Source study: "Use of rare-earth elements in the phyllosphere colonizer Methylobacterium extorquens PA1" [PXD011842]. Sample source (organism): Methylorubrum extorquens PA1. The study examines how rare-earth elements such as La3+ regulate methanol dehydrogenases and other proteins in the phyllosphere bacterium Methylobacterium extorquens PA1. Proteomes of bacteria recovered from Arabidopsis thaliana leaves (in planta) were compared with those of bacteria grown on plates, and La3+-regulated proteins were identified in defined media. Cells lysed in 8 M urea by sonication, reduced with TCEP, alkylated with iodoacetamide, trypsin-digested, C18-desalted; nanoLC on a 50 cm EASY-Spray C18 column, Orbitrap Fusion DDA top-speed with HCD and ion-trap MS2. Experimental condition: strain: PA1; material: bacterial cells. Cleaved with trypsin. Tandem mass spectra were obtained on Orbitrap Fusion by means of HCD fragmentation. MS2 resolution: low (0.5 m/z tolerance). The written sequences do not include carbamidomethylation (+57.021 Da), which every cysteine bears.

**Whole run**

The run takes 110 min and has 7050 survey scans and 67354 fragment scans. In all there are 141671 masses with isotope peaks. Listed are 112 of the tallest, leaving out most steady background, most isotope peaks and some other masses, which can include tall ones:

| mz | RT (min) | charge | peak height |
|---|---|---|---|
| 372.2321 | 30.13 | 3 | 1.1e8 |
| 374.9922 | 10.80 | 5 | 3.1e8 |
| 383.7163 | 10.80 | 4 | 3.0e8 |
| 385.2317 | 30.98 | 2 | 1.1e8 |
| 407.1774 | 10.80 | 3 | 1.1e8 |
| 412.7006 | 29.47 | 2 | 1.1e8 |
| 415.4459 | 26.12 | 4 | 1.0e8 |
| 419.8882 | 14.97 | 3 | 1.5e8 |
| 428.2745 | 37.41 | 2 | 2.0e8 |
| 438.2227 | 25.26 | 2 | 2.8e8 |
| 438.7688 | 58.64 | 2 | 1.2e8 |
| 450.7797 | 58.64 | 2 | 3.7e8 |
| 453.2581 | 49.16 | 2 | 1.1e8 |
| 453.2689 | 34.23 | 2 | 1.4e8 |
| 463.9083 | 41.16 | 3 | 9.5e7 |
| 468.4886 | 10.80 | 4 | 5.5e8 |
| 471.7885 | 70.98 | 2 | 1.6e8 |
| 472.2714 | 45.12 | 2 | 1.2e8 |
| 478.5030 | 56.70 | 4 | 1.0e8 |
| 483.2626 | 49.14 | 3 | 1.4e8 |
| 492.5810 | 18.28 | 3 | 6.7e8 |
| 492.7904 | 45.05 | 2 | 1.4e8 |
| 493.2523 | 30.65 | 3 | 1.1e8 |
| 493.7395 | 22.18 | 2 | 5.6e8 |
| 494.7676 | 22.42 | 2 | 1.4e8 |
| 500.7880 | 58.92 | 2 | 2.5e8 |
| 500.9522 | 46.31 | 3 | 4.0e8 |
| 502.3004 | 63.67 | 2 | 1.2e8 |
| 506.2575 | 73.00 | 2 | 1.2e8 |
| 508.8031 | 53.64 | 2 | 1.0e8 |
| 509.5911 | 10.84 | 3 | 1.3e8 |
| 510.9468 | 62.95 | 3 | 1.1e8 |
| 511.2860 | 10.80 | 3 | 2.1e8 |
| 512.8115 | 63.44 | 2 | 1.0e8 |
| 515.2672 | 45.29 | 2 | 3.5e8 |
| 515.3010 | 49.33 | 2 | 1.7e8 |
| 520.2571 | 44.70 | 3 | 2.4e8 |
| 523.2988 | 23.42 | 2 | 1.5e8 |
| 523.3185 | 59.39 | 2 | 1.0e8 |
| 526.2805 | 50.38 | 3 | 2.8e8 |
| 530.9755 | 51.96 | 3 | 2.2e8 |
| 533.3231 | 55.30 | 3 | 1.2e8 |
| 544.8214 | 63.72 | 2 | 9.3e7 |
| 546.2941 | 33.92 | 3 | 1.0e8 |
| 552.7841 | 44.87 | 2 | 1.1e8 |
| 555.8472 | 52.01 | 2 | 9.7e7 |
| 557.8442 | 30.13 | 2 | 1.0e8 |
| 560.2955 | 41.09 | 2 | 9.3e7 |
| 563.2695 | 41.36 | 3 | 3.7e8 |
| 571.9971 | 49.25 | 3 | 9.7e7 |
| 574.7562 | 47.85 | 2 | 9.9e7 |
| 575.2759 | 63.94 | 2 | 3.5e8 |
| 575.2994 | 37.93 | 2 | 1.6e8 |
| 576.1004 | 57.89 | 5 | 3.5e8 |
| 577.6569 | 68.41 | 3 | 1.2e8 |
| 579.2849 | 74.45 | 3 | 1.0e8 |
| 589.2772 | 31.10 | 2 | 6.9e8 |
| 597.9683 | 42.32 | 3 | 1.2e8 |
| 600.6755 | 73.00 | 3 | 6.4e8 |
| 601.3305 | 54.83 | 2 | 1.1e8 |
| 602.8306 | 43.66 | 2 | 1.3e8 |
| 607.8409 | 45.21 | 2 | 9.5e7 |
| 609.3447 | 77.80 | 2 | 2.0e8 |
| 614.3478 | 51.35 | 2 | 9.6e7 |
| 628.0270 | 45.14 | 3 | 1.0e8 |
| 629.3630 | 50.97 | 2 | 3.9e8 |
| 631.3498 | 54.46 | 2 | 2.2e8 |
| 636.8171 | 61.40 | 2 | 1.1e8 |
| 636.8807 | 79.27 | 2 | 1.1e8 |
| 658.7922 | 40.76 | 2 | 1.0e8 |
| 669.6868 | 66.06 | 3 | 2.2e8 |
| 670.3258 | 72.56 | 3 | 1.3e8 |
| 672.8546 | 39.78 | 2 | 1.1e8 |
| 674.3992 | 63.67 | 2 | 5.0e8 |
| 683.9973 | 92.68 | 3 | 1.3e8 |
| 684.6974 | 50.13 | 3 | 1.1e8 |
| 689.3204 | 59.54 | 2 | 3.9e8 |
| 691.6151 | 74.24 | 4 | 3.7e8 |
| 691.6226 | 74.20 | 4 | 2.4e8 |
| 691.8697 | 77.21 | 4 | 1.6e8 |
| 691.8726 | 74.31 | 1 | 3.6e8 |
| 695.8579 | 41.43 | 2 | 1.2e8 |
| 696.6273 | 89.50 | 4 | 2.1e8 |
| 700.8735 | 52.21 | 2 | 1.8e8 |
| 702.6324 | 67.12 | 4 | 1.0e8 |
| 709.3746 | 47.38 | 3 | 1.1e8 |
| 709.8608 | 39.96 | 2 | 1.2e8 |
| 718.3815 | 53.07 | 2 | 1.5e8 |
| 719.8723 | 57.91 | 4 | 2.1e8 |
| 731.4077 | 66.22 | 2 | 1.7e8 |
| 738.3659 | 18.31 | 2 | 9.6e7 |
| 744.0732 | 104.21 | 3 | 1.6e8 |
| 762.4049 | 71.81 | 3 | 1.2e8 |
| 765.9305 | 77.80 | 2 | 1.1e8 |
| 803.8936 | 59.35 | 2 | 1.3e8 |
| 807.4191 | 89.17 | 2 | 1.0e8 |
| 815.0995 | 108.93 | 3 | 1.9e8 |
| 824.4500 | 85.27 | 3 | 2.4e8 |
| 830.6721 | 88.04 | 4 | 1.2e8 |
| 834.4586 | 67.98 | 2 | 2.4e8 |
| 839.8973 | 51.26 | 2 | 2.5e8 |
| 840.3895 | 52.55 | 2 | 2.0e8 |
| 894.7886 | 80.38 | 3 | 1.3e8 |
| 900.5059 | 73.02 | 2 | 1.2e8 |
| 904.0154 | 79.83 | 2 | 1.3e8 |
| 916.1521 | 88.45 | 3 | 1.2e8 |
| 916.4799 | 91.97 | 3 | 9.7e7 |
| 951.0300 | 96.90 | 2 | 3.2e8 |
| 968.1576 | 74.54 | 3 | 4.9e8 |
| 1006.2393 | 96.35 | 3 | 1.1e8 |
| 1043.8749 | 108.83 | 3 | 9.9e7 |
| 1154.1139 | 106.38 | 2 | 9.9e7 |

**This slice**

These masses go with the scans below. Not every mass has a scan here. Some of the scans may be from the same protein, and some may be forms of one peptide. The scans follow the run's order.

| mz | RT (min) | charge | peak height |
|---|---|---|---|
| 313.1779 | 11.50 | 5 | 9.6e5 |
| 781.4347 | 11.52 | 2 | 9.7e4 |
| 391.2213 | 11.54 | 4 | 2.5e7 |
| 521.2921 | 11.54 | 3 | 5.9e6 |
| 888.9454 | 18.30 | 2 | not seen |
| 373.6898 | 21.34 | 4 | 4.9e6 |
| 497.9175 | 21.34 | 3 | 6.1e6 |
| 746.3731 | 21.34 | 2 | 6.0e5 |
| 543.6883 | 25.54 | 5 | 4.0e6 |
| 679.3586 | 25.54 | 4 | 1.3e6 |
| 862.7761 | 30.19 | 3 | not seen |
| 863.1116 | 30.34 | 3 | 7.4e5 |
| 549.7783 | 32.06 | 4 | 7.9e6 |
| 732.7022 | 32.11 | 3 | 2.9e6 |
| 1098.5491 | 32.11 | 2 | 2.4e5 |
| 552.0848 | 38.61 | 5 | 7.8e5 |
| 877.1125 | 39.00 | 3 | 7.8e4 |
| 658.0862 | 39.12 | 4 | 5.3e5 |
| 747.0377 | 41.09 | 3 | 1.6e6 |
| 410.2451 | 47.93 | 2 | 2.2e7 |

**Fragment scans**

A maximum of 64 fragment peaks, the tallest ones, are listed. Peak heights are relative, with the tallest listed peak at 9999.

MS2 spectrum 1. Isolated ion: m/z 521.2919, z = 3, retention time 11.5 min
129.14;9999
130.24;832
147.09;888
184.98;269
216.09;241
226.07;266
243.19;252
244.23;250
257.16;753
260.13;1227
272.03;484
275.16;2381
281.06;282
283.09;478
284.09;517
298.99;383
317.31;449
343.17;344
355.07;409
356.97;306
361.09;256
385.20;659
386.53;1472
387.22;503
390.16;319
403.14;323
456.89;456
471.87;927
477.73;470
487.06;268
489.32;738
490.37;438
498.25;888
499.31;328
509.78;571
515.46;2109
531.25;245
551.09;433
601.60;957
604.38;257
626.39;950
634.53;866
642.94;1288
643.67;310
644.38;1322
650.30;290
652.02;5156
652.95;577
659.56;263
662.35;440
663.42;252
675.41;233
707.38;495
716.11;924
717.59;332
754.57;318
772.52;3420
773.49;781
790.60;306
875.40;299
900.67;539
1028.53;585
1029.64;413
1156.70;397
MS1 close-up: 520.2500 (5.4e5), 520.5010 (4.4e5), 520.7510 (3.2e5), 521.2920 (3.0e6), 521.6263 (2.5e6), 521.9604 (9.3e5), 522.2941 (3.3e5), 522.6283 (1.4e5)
Annotated peaks:
ion	m/z
y1-18	129.14
y12^2	652.02
y7	772.52
y2 or b5^2	275.16
precursor-18^3	515.46
y7^2 or b7-18^2	386.53
b12^2 or b6-18	644.38
y12-18^2	642.94
b2	260.13
y11^2	601.60
y13^2	716.11
y1	147.09
y9-18^2	498.25
y7+i	773.49
y2-18	257.16
y4	489.32
b6	662.35
b3-18	343.17
y3	390.16
y5	604.38
b3	361.09
b2-17	243.19
b6+i	663.42
b5-18	531.25
y6	675.41
Best candidate: MKTTSLKPADVDKK (very strong, 99%)

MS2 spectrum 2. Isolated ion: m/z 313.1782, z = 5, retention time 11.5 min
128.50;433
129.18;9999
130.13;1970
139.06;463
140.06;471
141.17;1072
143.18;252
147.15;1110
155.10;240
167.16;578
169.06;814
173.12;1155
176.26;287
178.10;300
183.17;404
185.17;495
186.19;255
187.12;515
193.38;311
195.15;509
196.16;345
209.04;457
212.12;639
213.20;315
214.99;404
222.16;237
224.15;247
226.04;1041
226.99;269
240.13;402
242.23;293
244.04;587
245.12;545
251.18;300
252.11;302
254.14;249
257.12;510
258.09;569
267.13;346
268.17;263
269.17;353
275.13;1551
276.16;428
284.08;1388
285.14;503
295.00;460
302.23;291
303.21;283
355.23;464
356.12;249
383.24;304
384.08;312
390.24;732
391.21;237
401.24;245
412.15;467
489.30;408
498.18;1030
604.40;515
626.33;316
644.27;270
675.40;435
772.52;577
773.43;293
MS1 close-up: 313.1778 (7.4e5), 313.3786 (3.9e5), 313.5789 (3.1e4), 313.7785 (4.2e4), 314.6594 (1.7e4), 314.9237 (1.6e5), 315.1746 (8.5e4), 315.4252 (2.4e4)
The same neutral mass as scan 1, in a different charge state and at about the same time. Shared peaks include scan 1's y1, y3, y4, y5 and y6.
Annotated peaks:
ion	m/z
y1-18	129.18
b5^2 or y2	275.13
y1	147.15
y3	390.24
y5	604.40
y6	675.40
y4	489.30
y3+i	391.21
Best candidate: MKTTSLKPADVDKK (very strong, 99%)

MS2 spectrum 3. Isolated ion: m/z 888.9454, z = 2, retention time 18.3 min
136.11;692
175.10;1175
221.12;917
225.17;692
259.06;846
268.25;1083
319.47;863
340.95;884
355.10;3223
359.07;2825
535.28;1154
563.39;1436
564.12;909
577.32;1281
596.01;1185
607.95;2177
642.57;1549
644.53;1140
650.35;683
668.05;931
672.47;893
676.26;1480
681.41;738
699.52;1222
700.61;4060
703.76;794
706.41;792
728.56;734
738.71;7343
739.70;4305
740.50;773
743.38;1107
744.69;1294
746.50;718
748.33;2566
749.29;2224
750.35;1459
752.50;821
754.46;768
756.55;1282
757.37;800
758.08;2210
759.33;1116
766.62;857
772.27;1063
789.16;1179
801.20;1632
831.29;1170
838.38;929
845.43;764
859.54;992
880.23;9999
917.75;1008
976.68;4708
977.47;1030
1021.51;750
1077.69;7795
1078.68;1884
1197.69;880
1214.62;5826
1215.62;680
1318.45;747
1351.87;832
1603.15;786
Annotated peaks:
ion	m/z
precursor-18^2	880.23
y10	1077.69
y11	1214.62
y9	976.68
b5	700.61
y13^2	758.08
y11^2 or b11-18^2	607.95
y10+i	1078.68
y6-17	642.57
b4	563.39
y7	756.55
y1	175.10
a4	535.28
a5	672.47
y11-17	1197.69
y12	1351.87
y7+i	757.37
b14	1603.15
b8	1021.51
b13-18^2	728.56
immonium Y	136.11
y11+i	1215.62
Best candidate: VYYHHTGYPGGIKER (very strong, 98%)

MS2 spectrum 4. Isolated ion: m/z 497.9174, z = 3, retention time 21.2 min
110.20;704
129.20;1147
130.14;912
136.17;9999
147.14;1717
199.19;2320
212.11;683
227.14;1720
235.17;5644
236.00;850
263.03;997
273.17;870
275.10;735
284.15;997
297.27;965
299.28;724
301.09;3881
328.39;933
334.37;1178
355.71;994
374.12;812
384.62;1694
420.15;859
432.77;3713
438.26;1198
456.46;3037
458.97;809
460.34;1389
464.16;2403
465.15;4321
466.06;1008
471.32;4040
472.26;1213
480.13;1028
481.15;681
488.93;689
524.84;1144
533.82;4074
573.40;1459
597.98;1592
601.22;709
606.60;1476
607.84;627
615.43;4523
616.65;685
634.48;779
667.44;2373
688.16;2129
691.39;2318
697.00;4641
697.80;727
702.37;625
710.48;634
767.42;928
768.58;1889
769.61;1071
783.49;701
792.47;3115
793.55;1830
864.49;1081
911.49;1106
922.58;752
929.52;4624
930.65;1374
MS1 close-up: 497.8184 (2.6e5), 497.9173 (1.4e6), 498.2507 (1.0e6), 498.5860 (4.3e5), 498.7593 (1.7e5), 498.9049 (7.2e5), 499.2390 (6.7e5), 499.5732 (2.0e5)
Against scan 3, the neutral mass is about 285.15 Da lighter. Shifted by that mass, divided by the ion's charge: scan 3's y7 to 471.32 (y5 here), y9 to 691.39 (y7 here), y10 to 792.47 (y8 here), y11 to 929.52 (y9 here), y13^2 to 615.43 (y11^2 here).
Annotated peaks:
ion	m/z
immonium Y	136.17
a2	235.17
y12^2	697.00
y9	929.52
y11^2	615.43
y9^2 or y12^3	465.15
y10^2	533.82
y5	471.32
y8	792.47
y9-18^2	456.46
y7	691.39
y8+i	793.55
y1	147.14
y9+i	930.65
y5+i	472.26
y10-18^2	524.84
y9-18	911.49
b2	263.03
y4	374.12
y6	634.48
y3-18	299.28
immonium H	110.20
Best candidate: VYYHHTGYPGGIK (very strong, 99%)

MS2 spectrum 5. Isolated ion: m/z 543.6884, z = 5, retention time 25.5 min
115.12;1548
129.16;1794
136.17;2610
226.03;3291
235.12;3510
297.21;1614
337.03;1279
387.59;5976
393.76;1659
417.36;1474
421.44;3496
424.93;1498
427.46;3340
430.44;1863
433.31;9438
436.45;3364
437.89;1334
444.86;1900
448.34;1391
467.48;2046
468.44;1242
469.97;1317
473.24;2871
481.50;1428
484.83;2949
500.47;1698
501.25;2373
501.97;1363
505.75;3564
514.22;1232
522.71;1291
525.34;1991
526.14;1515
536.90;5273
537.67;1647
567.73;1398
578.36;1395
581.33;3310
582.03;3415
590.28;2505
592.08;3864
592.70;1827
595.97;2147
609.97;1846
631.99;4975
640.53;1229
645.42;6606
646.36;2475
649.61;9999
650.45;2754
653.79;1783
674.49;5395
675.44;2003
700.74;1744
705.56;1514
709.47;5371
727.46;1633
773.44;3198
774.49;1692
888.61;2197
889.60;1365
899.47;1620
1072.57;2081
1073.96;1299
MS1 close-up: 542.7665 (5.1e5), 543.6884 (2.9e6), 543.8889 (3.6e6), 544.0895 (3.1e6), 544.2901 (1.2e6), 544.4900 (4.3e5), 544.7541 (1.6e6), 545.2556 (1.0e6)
Annotated peaks:
ion	m/z
y12^2	649.61
y12^3	433.31
b12^2	645.42
y6	674.49
b13^2	709.47
b14^3	505.75
a2	235.12
b11^2	581.33
y7	773.44
immonium Y	136.17
b6	590.28
b5-18 or y9^2	501.25
y8	888.61
y10	1072.57
y6+i	675.44
y8^2	444.86
b17^3	609.97
y1-18	129.16
y7+i	774.49
b7	727.46
y3	417.36
b9^2	481.50
b4	448.34
y8+i	889.60
Best candidate: VYKGAAHPHEAQQPQALDVGSLNRK (very strong, 99%)

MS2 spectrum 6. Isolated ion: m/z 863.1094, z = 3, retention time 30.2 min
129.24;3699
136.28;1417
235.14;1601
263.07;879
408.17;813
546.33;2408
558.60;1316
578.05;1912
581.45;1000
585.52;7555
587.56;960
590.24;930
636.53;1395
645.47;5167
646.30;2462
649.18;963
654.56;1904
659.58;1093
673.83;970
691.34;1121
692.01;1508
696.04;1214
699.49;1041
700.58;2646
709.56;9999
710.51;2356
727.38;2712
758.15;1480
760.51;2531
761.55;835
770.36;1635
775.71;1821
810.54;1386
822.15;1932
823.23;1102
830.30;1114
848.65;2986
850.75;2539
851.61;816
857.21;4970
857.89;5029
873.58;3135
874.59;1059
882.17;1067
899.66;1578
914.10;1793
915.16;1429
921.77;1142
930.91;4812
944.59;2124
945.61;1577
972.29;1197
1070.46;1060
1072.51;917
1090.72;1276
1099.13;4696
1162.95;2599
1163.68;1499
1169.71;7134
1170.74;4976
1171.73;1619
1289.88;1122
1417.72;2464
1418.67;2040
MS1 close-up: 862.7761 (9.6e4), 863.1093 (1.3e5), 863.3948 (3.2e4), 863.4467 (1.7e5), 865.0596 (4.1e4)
Annotated peaks:
ion	m/z
y11^2	585.52
y11	1169.71
y6	645.47
b16^2	857.89
y11+i	1170.74
precursor-18^3	857.21
y17^2	930.91
y21^2	1099.13
y8	873.58
b7	727.38
y7	760.51
y6+i	646.30
y5	546.33
y9	944.59
a2	235.14
y9+i	945.61
immonium Y	136.28
b12-18^2	636.53
b18^2	972.29
y23^3	830.30
y20^2	1070.46
y8+i	874.59
a7	699.49
b11^2	581.45
y10 or b10-18	1072.51
b2	263.07
y7+i	761.55
Best candidate: VYKGAAHPHEAQQ[+0.9840]PQALDVGSLNR (weak, 45%); else VYKGAAHPHEAQ[+0.9840]QPQALDVGSLNR (very weak, 35%); else VYKGAAHPHEAQQPQ[+0.9840]ALDVGSLNR (very weak, 10%); else VYKGAAHPHEAQQPQALDVGSLNR at M+1 (very weak, 5%)

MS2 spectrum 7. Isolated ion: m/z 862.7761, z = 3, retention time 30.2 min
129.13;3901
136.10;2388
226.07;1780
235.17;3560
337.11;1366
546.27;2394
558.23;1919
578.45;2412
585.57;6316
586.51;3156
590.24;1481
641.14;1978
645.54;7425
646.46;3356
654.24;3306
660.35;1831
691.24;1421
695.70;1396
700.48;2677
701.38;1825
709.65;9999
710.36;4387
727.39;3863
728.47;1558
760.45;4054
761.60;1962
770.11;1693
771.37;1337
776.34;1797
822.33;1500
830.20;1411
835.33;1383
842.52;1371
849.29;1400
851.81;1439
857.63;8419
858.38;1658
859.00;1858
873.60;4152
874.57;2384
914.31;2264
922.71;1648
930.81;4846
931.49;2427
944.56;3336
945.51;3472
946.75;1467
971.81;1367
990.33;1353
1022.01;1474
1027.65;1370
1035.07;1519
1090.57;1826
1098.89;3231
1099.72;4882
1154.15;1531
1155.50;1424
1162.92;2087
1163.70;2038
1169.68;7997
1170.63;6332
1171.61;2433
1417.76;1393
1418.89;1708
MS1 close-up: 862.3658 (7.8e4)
Relative to scan 5, the neutral mass is about 128.10 Da lighter. The peaks in common include scan 5's b6, b7 and b13^2. Moved by the same mass, divided by the ion's charge: that scan's y6 to 546.27 (y5 here), y8 to 760.45 (y7 here), y10 to 944.56 (y9 here), y12^2 to 585.57 (y11^2 here).
Annotated peaks:
ion	m/z
b13^2	709.65
b16^2	857.63
y11	1169.68
b12^2 or y6	645.54
y11+i	1170.63
y11^2	585.57
y17^2	930.81
y8	873.60
y7	760.45
b7	727.39
a2	235.17
y9	944.56
y21^2	1098.89
b13-18^2 or b20^3	700.48
y5	546.27
immonium Y	136.10
y8+i	874.57
b17^2	914.31
y22^2	1162.92
y7+i	761.60
b10	1090.57
b7+i	728.47
b15^2	822.33
b6	590.24
b13	1417.76
b18^2	971.81
Best candidate: VYKGAAHPHEAQQPQALDVGSLNR (strong, 90%)

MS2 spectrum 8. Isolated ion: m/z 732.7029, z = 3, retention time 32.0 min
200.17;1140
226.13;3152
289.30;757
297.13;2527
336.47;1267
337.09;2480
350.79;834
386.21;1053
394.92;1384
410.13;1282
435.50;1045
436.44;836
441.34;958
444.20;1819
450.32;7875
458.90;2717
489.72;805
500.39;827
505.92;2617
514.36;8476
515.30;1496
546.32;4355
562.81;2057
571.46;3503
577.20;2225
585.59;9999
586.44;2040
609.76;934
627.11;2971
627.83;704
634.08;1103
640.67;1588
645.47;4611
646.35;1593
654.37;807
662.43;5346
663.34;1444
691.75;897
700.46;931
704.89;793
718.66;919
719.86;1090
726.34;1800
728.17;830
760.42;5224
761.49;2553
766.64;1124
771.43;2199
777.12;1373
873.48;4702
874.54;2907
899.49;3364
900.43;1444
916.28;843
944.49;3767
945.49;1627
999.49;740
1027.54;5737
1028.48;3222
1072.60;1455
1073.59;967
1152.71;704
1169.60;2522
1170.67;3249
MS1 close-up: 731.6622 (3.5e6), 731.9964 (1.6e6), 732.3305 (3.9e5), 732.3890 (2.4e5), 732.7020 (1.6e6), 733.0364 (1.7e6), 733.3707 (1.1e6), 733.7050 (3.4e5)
Relative to scan 7, this peptide measures about 390.22 Da lighter. Recurring here: scan 7's y5, y7, y8, y9, y11 and y11^2. Moved by the same mass, divided by the ion's charge: that scan's b6 to 200.17 (b3 here), b7 to 337.09 (b4 here), b10 to 700.46 (b7 here), b13 to 1027.54 (b10 here), b13^2 to 514.36 (b10^2 here).
Annotated peaks:
ion	m/z
y11^2	585.59
b10^2	514.36
b9^2	450.32
b10	1027.54
b13^2	662.43
y7	760.42
y8	873.48
y6	645.47
y5	546.32
y9	944.49
b9	899.49
b10+i	1028.48
b12^2	627.11
y8+i	874.54
y7+i	761.49
y11	1169.60
b4	337.09
b8	771.43
b11^2	562.81
y9+i	945.49
y6+i	646.35
y10	1072.60
b9+i	900.43
b3	200.17
b8^2	386.21
y10+i	1073.59
b7	700.46
b7^2	350.79
y2	289.30
y11-17	1152.71
Best candidate: GAAHPHEAQQPQALDVGSLNR (very strong, 99%)

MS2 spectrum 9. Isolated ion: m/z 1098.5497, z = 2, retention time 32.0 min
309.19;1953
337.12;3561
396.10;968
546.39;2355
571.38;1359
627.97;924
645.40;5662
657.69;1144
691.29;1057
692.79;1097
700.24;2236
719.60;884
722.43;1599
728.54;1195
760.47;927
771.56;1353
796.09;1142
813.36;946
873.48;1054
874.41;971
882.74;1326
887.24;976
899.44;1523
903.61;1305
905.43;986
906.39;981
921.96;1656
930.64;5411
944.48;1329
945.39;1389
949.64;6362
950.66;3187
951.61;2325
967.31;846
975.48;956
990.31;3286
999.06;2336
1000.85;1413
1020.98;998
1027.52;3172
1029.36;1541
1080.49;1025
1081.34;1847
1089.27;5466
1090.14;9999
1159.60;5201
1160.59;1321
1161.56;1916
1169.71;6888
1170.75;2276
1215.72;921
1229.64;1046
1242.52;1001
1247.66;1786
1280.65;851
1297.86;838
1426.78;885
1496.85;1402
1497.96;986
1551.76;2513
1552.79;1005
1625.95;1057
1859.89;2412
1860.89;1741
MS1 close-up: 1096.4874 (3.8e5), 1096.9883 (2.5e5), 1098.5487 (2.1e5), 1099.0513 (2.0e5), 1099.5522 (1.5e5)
The same neutral mass as scan 8, at another charge and at about the same time. The peaks in common include that scan's b9, b10, y5, y6, y7, y8, y9 and y11.
Annotated peaks:
ion	m/z
y11	1169.71
y6	645.40
precursor-18^2	1089.27
y17^2	930.64
b4	337.12
y18-18^2	990.31
b10	1027.52
b15	1551.76
y17	1859.89
y5	546.39
y18^2	999.06
y11+i	1170.75
b7	700.24
a4	309.19
y17+i	1860.89
b9	899.44
y14	1496.85
b6	571.38
b8	771.56
y9	944.48
y15	1625.95
y8	873.48
b15+i	1552.79
y14+i	1497.96
y15^2	813.36
y7	760.47
y12-17	1280.65
y12	1297.86
Best candidate: GAAHPHEAQQPQALDVGSLNR (very strong, 99%)

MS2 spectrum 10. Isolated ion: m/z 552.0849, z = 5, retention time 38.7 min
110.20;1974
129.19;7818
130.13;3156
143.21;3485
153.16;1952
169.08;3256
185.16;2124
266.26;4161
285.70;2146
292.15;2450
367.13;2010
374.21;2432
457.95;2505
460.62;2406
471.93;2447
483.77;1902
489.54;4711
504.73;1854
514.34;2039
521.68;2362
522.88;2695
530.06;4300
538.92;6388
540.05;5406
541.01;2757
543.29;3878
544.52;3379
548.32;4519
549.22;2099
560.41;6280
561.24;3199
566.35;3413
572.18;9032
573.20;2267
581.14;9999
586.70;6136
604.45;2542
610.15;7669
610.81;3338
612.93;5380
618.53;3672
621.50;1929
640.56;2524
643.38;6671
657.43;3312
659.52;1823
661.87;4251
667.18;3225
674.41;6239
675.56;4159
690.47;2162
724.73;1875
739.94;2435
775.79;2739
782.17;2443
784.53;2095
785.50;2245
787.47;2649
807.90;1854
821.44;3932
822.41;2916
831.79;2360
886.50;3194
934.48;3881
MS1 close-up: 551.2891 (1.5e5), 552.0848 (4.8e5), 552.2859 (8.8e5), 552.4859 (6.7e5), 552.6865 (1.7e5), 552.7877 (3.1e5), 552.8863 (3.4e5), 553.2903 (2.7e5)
Annotated peaks: no assignments
Best candidate: unknown

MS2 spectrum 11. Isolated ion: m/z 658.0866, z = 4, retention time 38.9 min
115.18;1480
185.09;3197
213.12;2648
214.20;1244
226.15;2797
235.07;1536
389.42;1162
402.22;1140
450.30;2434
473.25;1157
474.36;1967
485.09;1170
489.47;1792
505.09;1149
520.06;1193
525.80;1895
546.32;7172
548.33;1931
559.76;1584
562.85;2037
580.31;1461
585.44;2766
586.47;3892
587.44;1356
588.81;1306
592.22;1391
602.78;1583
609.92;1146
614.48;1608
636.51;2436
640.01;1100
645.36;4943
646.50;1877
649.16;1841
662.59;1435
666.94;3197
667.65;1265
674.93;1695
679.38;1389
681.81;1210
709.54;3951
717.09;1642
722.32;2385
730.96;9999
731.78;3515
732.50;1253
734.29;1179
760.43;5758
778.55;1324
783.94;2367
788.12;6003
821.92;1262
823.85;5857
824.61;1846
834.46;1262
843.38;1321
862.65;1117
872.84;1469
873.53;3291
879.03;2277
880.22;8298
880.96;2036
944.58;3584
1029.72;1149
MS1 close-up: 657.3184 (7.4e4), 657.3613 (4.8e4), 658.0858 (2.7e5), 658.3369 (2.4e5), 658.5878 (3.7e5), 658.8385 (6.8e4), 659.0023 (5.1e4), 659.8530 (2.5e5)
Annotated peaks:
ion	m/z
b13^2	730.96
y5	546.32
y7	760.43
y6	645.36
b16^3	586.47
y9	944.58
y8	873.53
b12^2	666.94
y11^2	585.44
b16^2	879.03
y6+i	646.50
a1	115.18
b15^2	843.38
b15-18^2	834.46
y3	402.22
Best candidate: [+43.0058]-VYKGAAHPHEAQQPQALDVGSLNR (weak, 45%); else VYK[+43.0058]GAAHPHEAQQPQALDVGSLNR (very weak, 10%)
Same sequence; the site is what is uncertain.

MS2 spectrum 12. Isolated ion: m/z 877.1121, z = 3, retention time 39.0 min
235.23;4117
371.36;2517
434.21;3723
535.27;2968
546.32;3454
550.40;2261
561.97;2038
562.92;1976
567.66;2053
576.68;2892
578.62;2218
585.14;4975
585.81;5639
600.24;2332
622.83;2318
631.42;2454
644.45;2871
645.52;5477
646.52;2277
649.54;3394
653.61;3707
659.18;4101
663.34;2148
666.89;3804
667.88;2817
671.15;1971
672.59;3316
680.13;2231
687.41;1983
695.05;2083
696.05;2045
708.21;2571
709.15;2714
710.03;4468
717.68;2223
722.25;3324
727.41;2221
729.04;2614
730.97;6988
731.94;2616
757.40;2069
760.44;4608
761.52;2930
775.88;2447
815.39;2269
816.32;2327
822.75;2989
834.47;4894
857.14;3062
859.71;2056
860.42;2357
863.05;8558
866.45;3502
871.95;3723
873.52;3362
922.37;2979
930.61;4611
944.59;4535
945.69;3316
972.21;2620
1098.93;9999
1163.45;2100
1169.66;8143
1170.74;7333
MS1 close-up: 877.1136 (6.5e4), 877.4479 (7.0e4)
Relative to scan 7, this peptide measures about 43.01 Da heavier. The peaks in common include scan 7's y5, y7, y8, y9, y11, y17^2 and y21^2. Shifted by that mass, divided by the ion's charge: scan 7's b13^2 to 730.97.
Annotated peaks:
ion	m/z
y21^2	1098.93
y11	1169.66
y11+i	1170.74
b13^2	730.97
y6	645.52
y17^2	930.61
y7	760.44
y9	944.59
b12^2	666.89
b3 or b8^2	434.21
y5	546.32
y12^2	649.54
y8	873.52
y9+i	945.69
y7+i	761.52
y6+i	646.52
Best candidate: [+43.0058]-VYKGAAHPHEAQQPQALDVGSLNR (moderate, 65%); else VYK[+43.0058]GAAHPHEAQQPQALDVGSLNR (very weak, 10%)
Same sequence; the site is what is uncertain.

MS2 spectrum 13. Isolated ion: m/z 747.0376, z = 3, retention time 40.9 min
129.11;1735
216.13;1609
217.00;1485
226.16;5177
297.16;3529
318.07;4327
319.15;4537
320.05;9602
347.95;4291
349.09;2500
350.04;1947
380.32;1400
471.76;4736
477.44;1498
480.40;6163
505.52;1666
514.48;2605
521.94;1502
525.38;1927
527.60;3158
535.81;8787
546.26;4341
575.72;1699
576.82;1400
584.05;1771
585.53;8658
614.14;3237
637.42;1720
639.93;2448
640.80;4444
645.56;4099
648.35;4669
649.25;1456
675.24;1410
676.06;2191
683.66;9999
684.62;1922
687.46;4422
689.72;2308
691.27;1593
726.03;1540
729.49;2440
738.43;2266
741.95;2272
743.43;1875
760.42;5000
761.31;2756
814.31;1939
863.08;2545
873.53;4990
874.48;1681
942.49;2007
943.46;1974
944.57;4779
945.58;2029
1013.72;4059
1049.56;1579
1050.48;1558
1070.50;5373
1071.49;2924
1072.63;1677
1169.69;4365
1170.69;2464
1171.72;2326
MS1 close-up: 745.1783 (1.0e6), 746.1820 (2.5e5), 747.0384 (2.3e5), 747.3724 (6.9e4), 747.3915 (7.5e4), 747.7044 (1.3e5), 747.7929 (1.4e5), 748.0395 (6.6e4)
Compared with scan 8, this peptide measures about 43.00 Da heavier. Recurring here: scan 8's y5, y6, y7, y8, y9, y11 and y11^2. Shifted by that mass, divided by the ion's charge: that scan's b4 to 380.32, b8 to 814.31, b9 to 942.49, b9^2 to 471.76, b10 to 1070.50.
Annotated peaks:
ion	m/z
b13^2	683.66
b10^2	535.81
y11^2	585.53
b10	1070.50
y7	760.42
y8	873.53
y9	944.57
b9^2	471.76
b12^2	648.35
y11	1169.69
y5	546.26
y6	645.56
b10+i	1071.49
y7+i	761.31
y11+i	1170.69
y9+i	945.58
b9	942.49
b8	814.31
b7 or y7-17	743.43
y8+i	874.48
b4	380.32
Best candidate: [+43.0058]-GAAHPHEAQQPQALDVGSLNR (weak, 50%)

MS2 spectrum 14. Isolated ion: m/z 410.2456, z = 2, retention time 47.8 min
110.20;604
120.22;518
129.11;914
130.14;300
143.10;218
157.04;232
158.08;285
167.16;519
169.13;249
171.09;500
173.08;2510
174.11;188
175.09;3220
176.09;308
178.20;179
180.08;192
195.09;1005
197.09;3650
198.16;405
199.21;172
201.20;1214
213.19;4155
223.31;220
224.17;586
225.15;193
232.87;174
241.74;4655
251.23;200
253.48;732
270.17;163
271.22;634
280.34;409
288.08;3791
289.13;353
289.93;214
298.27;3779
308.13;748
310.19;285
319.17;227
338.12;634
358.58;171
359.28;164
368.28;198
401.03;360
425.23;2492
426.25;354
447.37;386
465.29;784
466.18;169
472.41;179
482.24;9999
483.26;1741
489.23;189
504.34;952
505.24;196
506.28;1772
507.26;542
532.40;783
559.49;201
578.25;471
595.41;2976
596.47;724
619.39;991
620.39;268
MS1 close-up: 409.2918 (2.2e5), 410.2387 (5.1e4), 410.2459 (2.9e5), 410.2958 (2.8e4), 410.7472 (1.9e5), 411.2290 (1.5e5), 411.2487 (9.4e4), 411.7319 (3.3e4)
Annotated peaks:
ion	m/z
y4	482.24
y4^2	241.74
y2	288.08
y5^2	298.27
a2	197.09
y1	175.09
y5	595.41
y3	425.23
y4+i	483.26
a5	504.34
y4-17	465.29
b5	532.40
y5+i	596.47
y2-17	271.22
b3	338.12
y3+i	426.25
y1-17	158.08
a3	310.19
y1-18	157.04
y4-17+i	466.18
Best candidate: [-17.0265]-QILGHLR (very strong, 99%)

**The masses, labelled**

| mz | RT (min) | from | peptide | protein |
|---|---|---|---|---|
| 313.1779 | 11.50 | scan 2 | MKTTSLKPADVDKK | rplM |
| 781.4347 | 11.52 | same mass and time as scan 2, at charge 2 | MKTTSLKPADVDKK | rplM |
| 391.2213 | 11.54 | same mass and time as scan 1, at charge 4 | MKTTSLKPADVDKK | rplM |
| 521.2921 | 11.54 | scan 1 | MKTTSLKPADVDKK | rplM |
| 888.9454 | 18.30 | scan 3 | VYYHHTGYPGGIKER | rplM |
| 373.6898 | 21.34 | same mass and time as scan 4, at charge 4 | VYYHHTGYPGGIK | rplM |
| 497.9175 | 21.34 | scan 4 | VYYHHTGYPGGIK | rplM |
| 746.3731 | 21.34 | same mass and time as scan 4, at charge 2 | VYYHHTGYPGGIK | rplM |
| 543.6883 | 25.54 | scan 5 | VYKGAAHPHEAQQPQALDVGSLNRK | rplM |
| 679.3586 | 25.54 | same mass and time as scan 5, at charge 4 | VYKGAAHPHEAQQPQALDVGSLNRK | rplM |
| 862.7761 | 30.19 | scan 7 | VYKGAAHPHEAQQPQALDVGSLNR | rplM |
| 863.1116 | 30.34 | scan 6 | VYKGAAHPHEAQQ[+0.9840]PQALDVGSLNR (modification uncertain) | rplM |
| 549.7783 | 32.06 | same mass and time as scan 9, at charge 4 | GAAHPHEAQQPQALDVGSLNR | rplM |
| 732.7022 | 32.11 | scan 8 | GAAHPHEAQQPQALDVGSLNR | rplM |
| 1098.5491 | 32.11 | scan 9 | GAAHPHEAQQPQALDVGSLNR | rplM |
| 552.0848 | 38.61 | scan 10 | no label | - |
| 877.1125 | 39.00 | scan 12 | [+43.0058]-VYKGAAHPHEAQQPQALDVGSLNR (uncertain) | rplM, if the peptide is right |
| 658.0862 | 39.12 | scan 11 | [+43.0058]-VYKGAAHPHEAQQPQALDVGSLNR (only a guess) | rplM, if the peptide is right |
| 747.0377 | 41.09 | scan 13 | [+43.0058]-GAAHPHEAQQPQALDVGSLNR (uncertain) | rplM, if the peptide is right |
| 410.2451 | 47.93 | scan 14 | [-17.0265]-QILGHLR | rplM |

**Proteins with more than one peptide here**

- Scans 1, 2, 3, 4, 5, 6, 7, 8, 9 and 14: 7 peptides of Large ribosomal subunit protein uL13 (rplM, A9W605, Methylorubrum extorquens). These scans cover residues 1-14, 73-87 and 118-149 of its 153 residues. Scans 11, 12 and 13 may belong here too.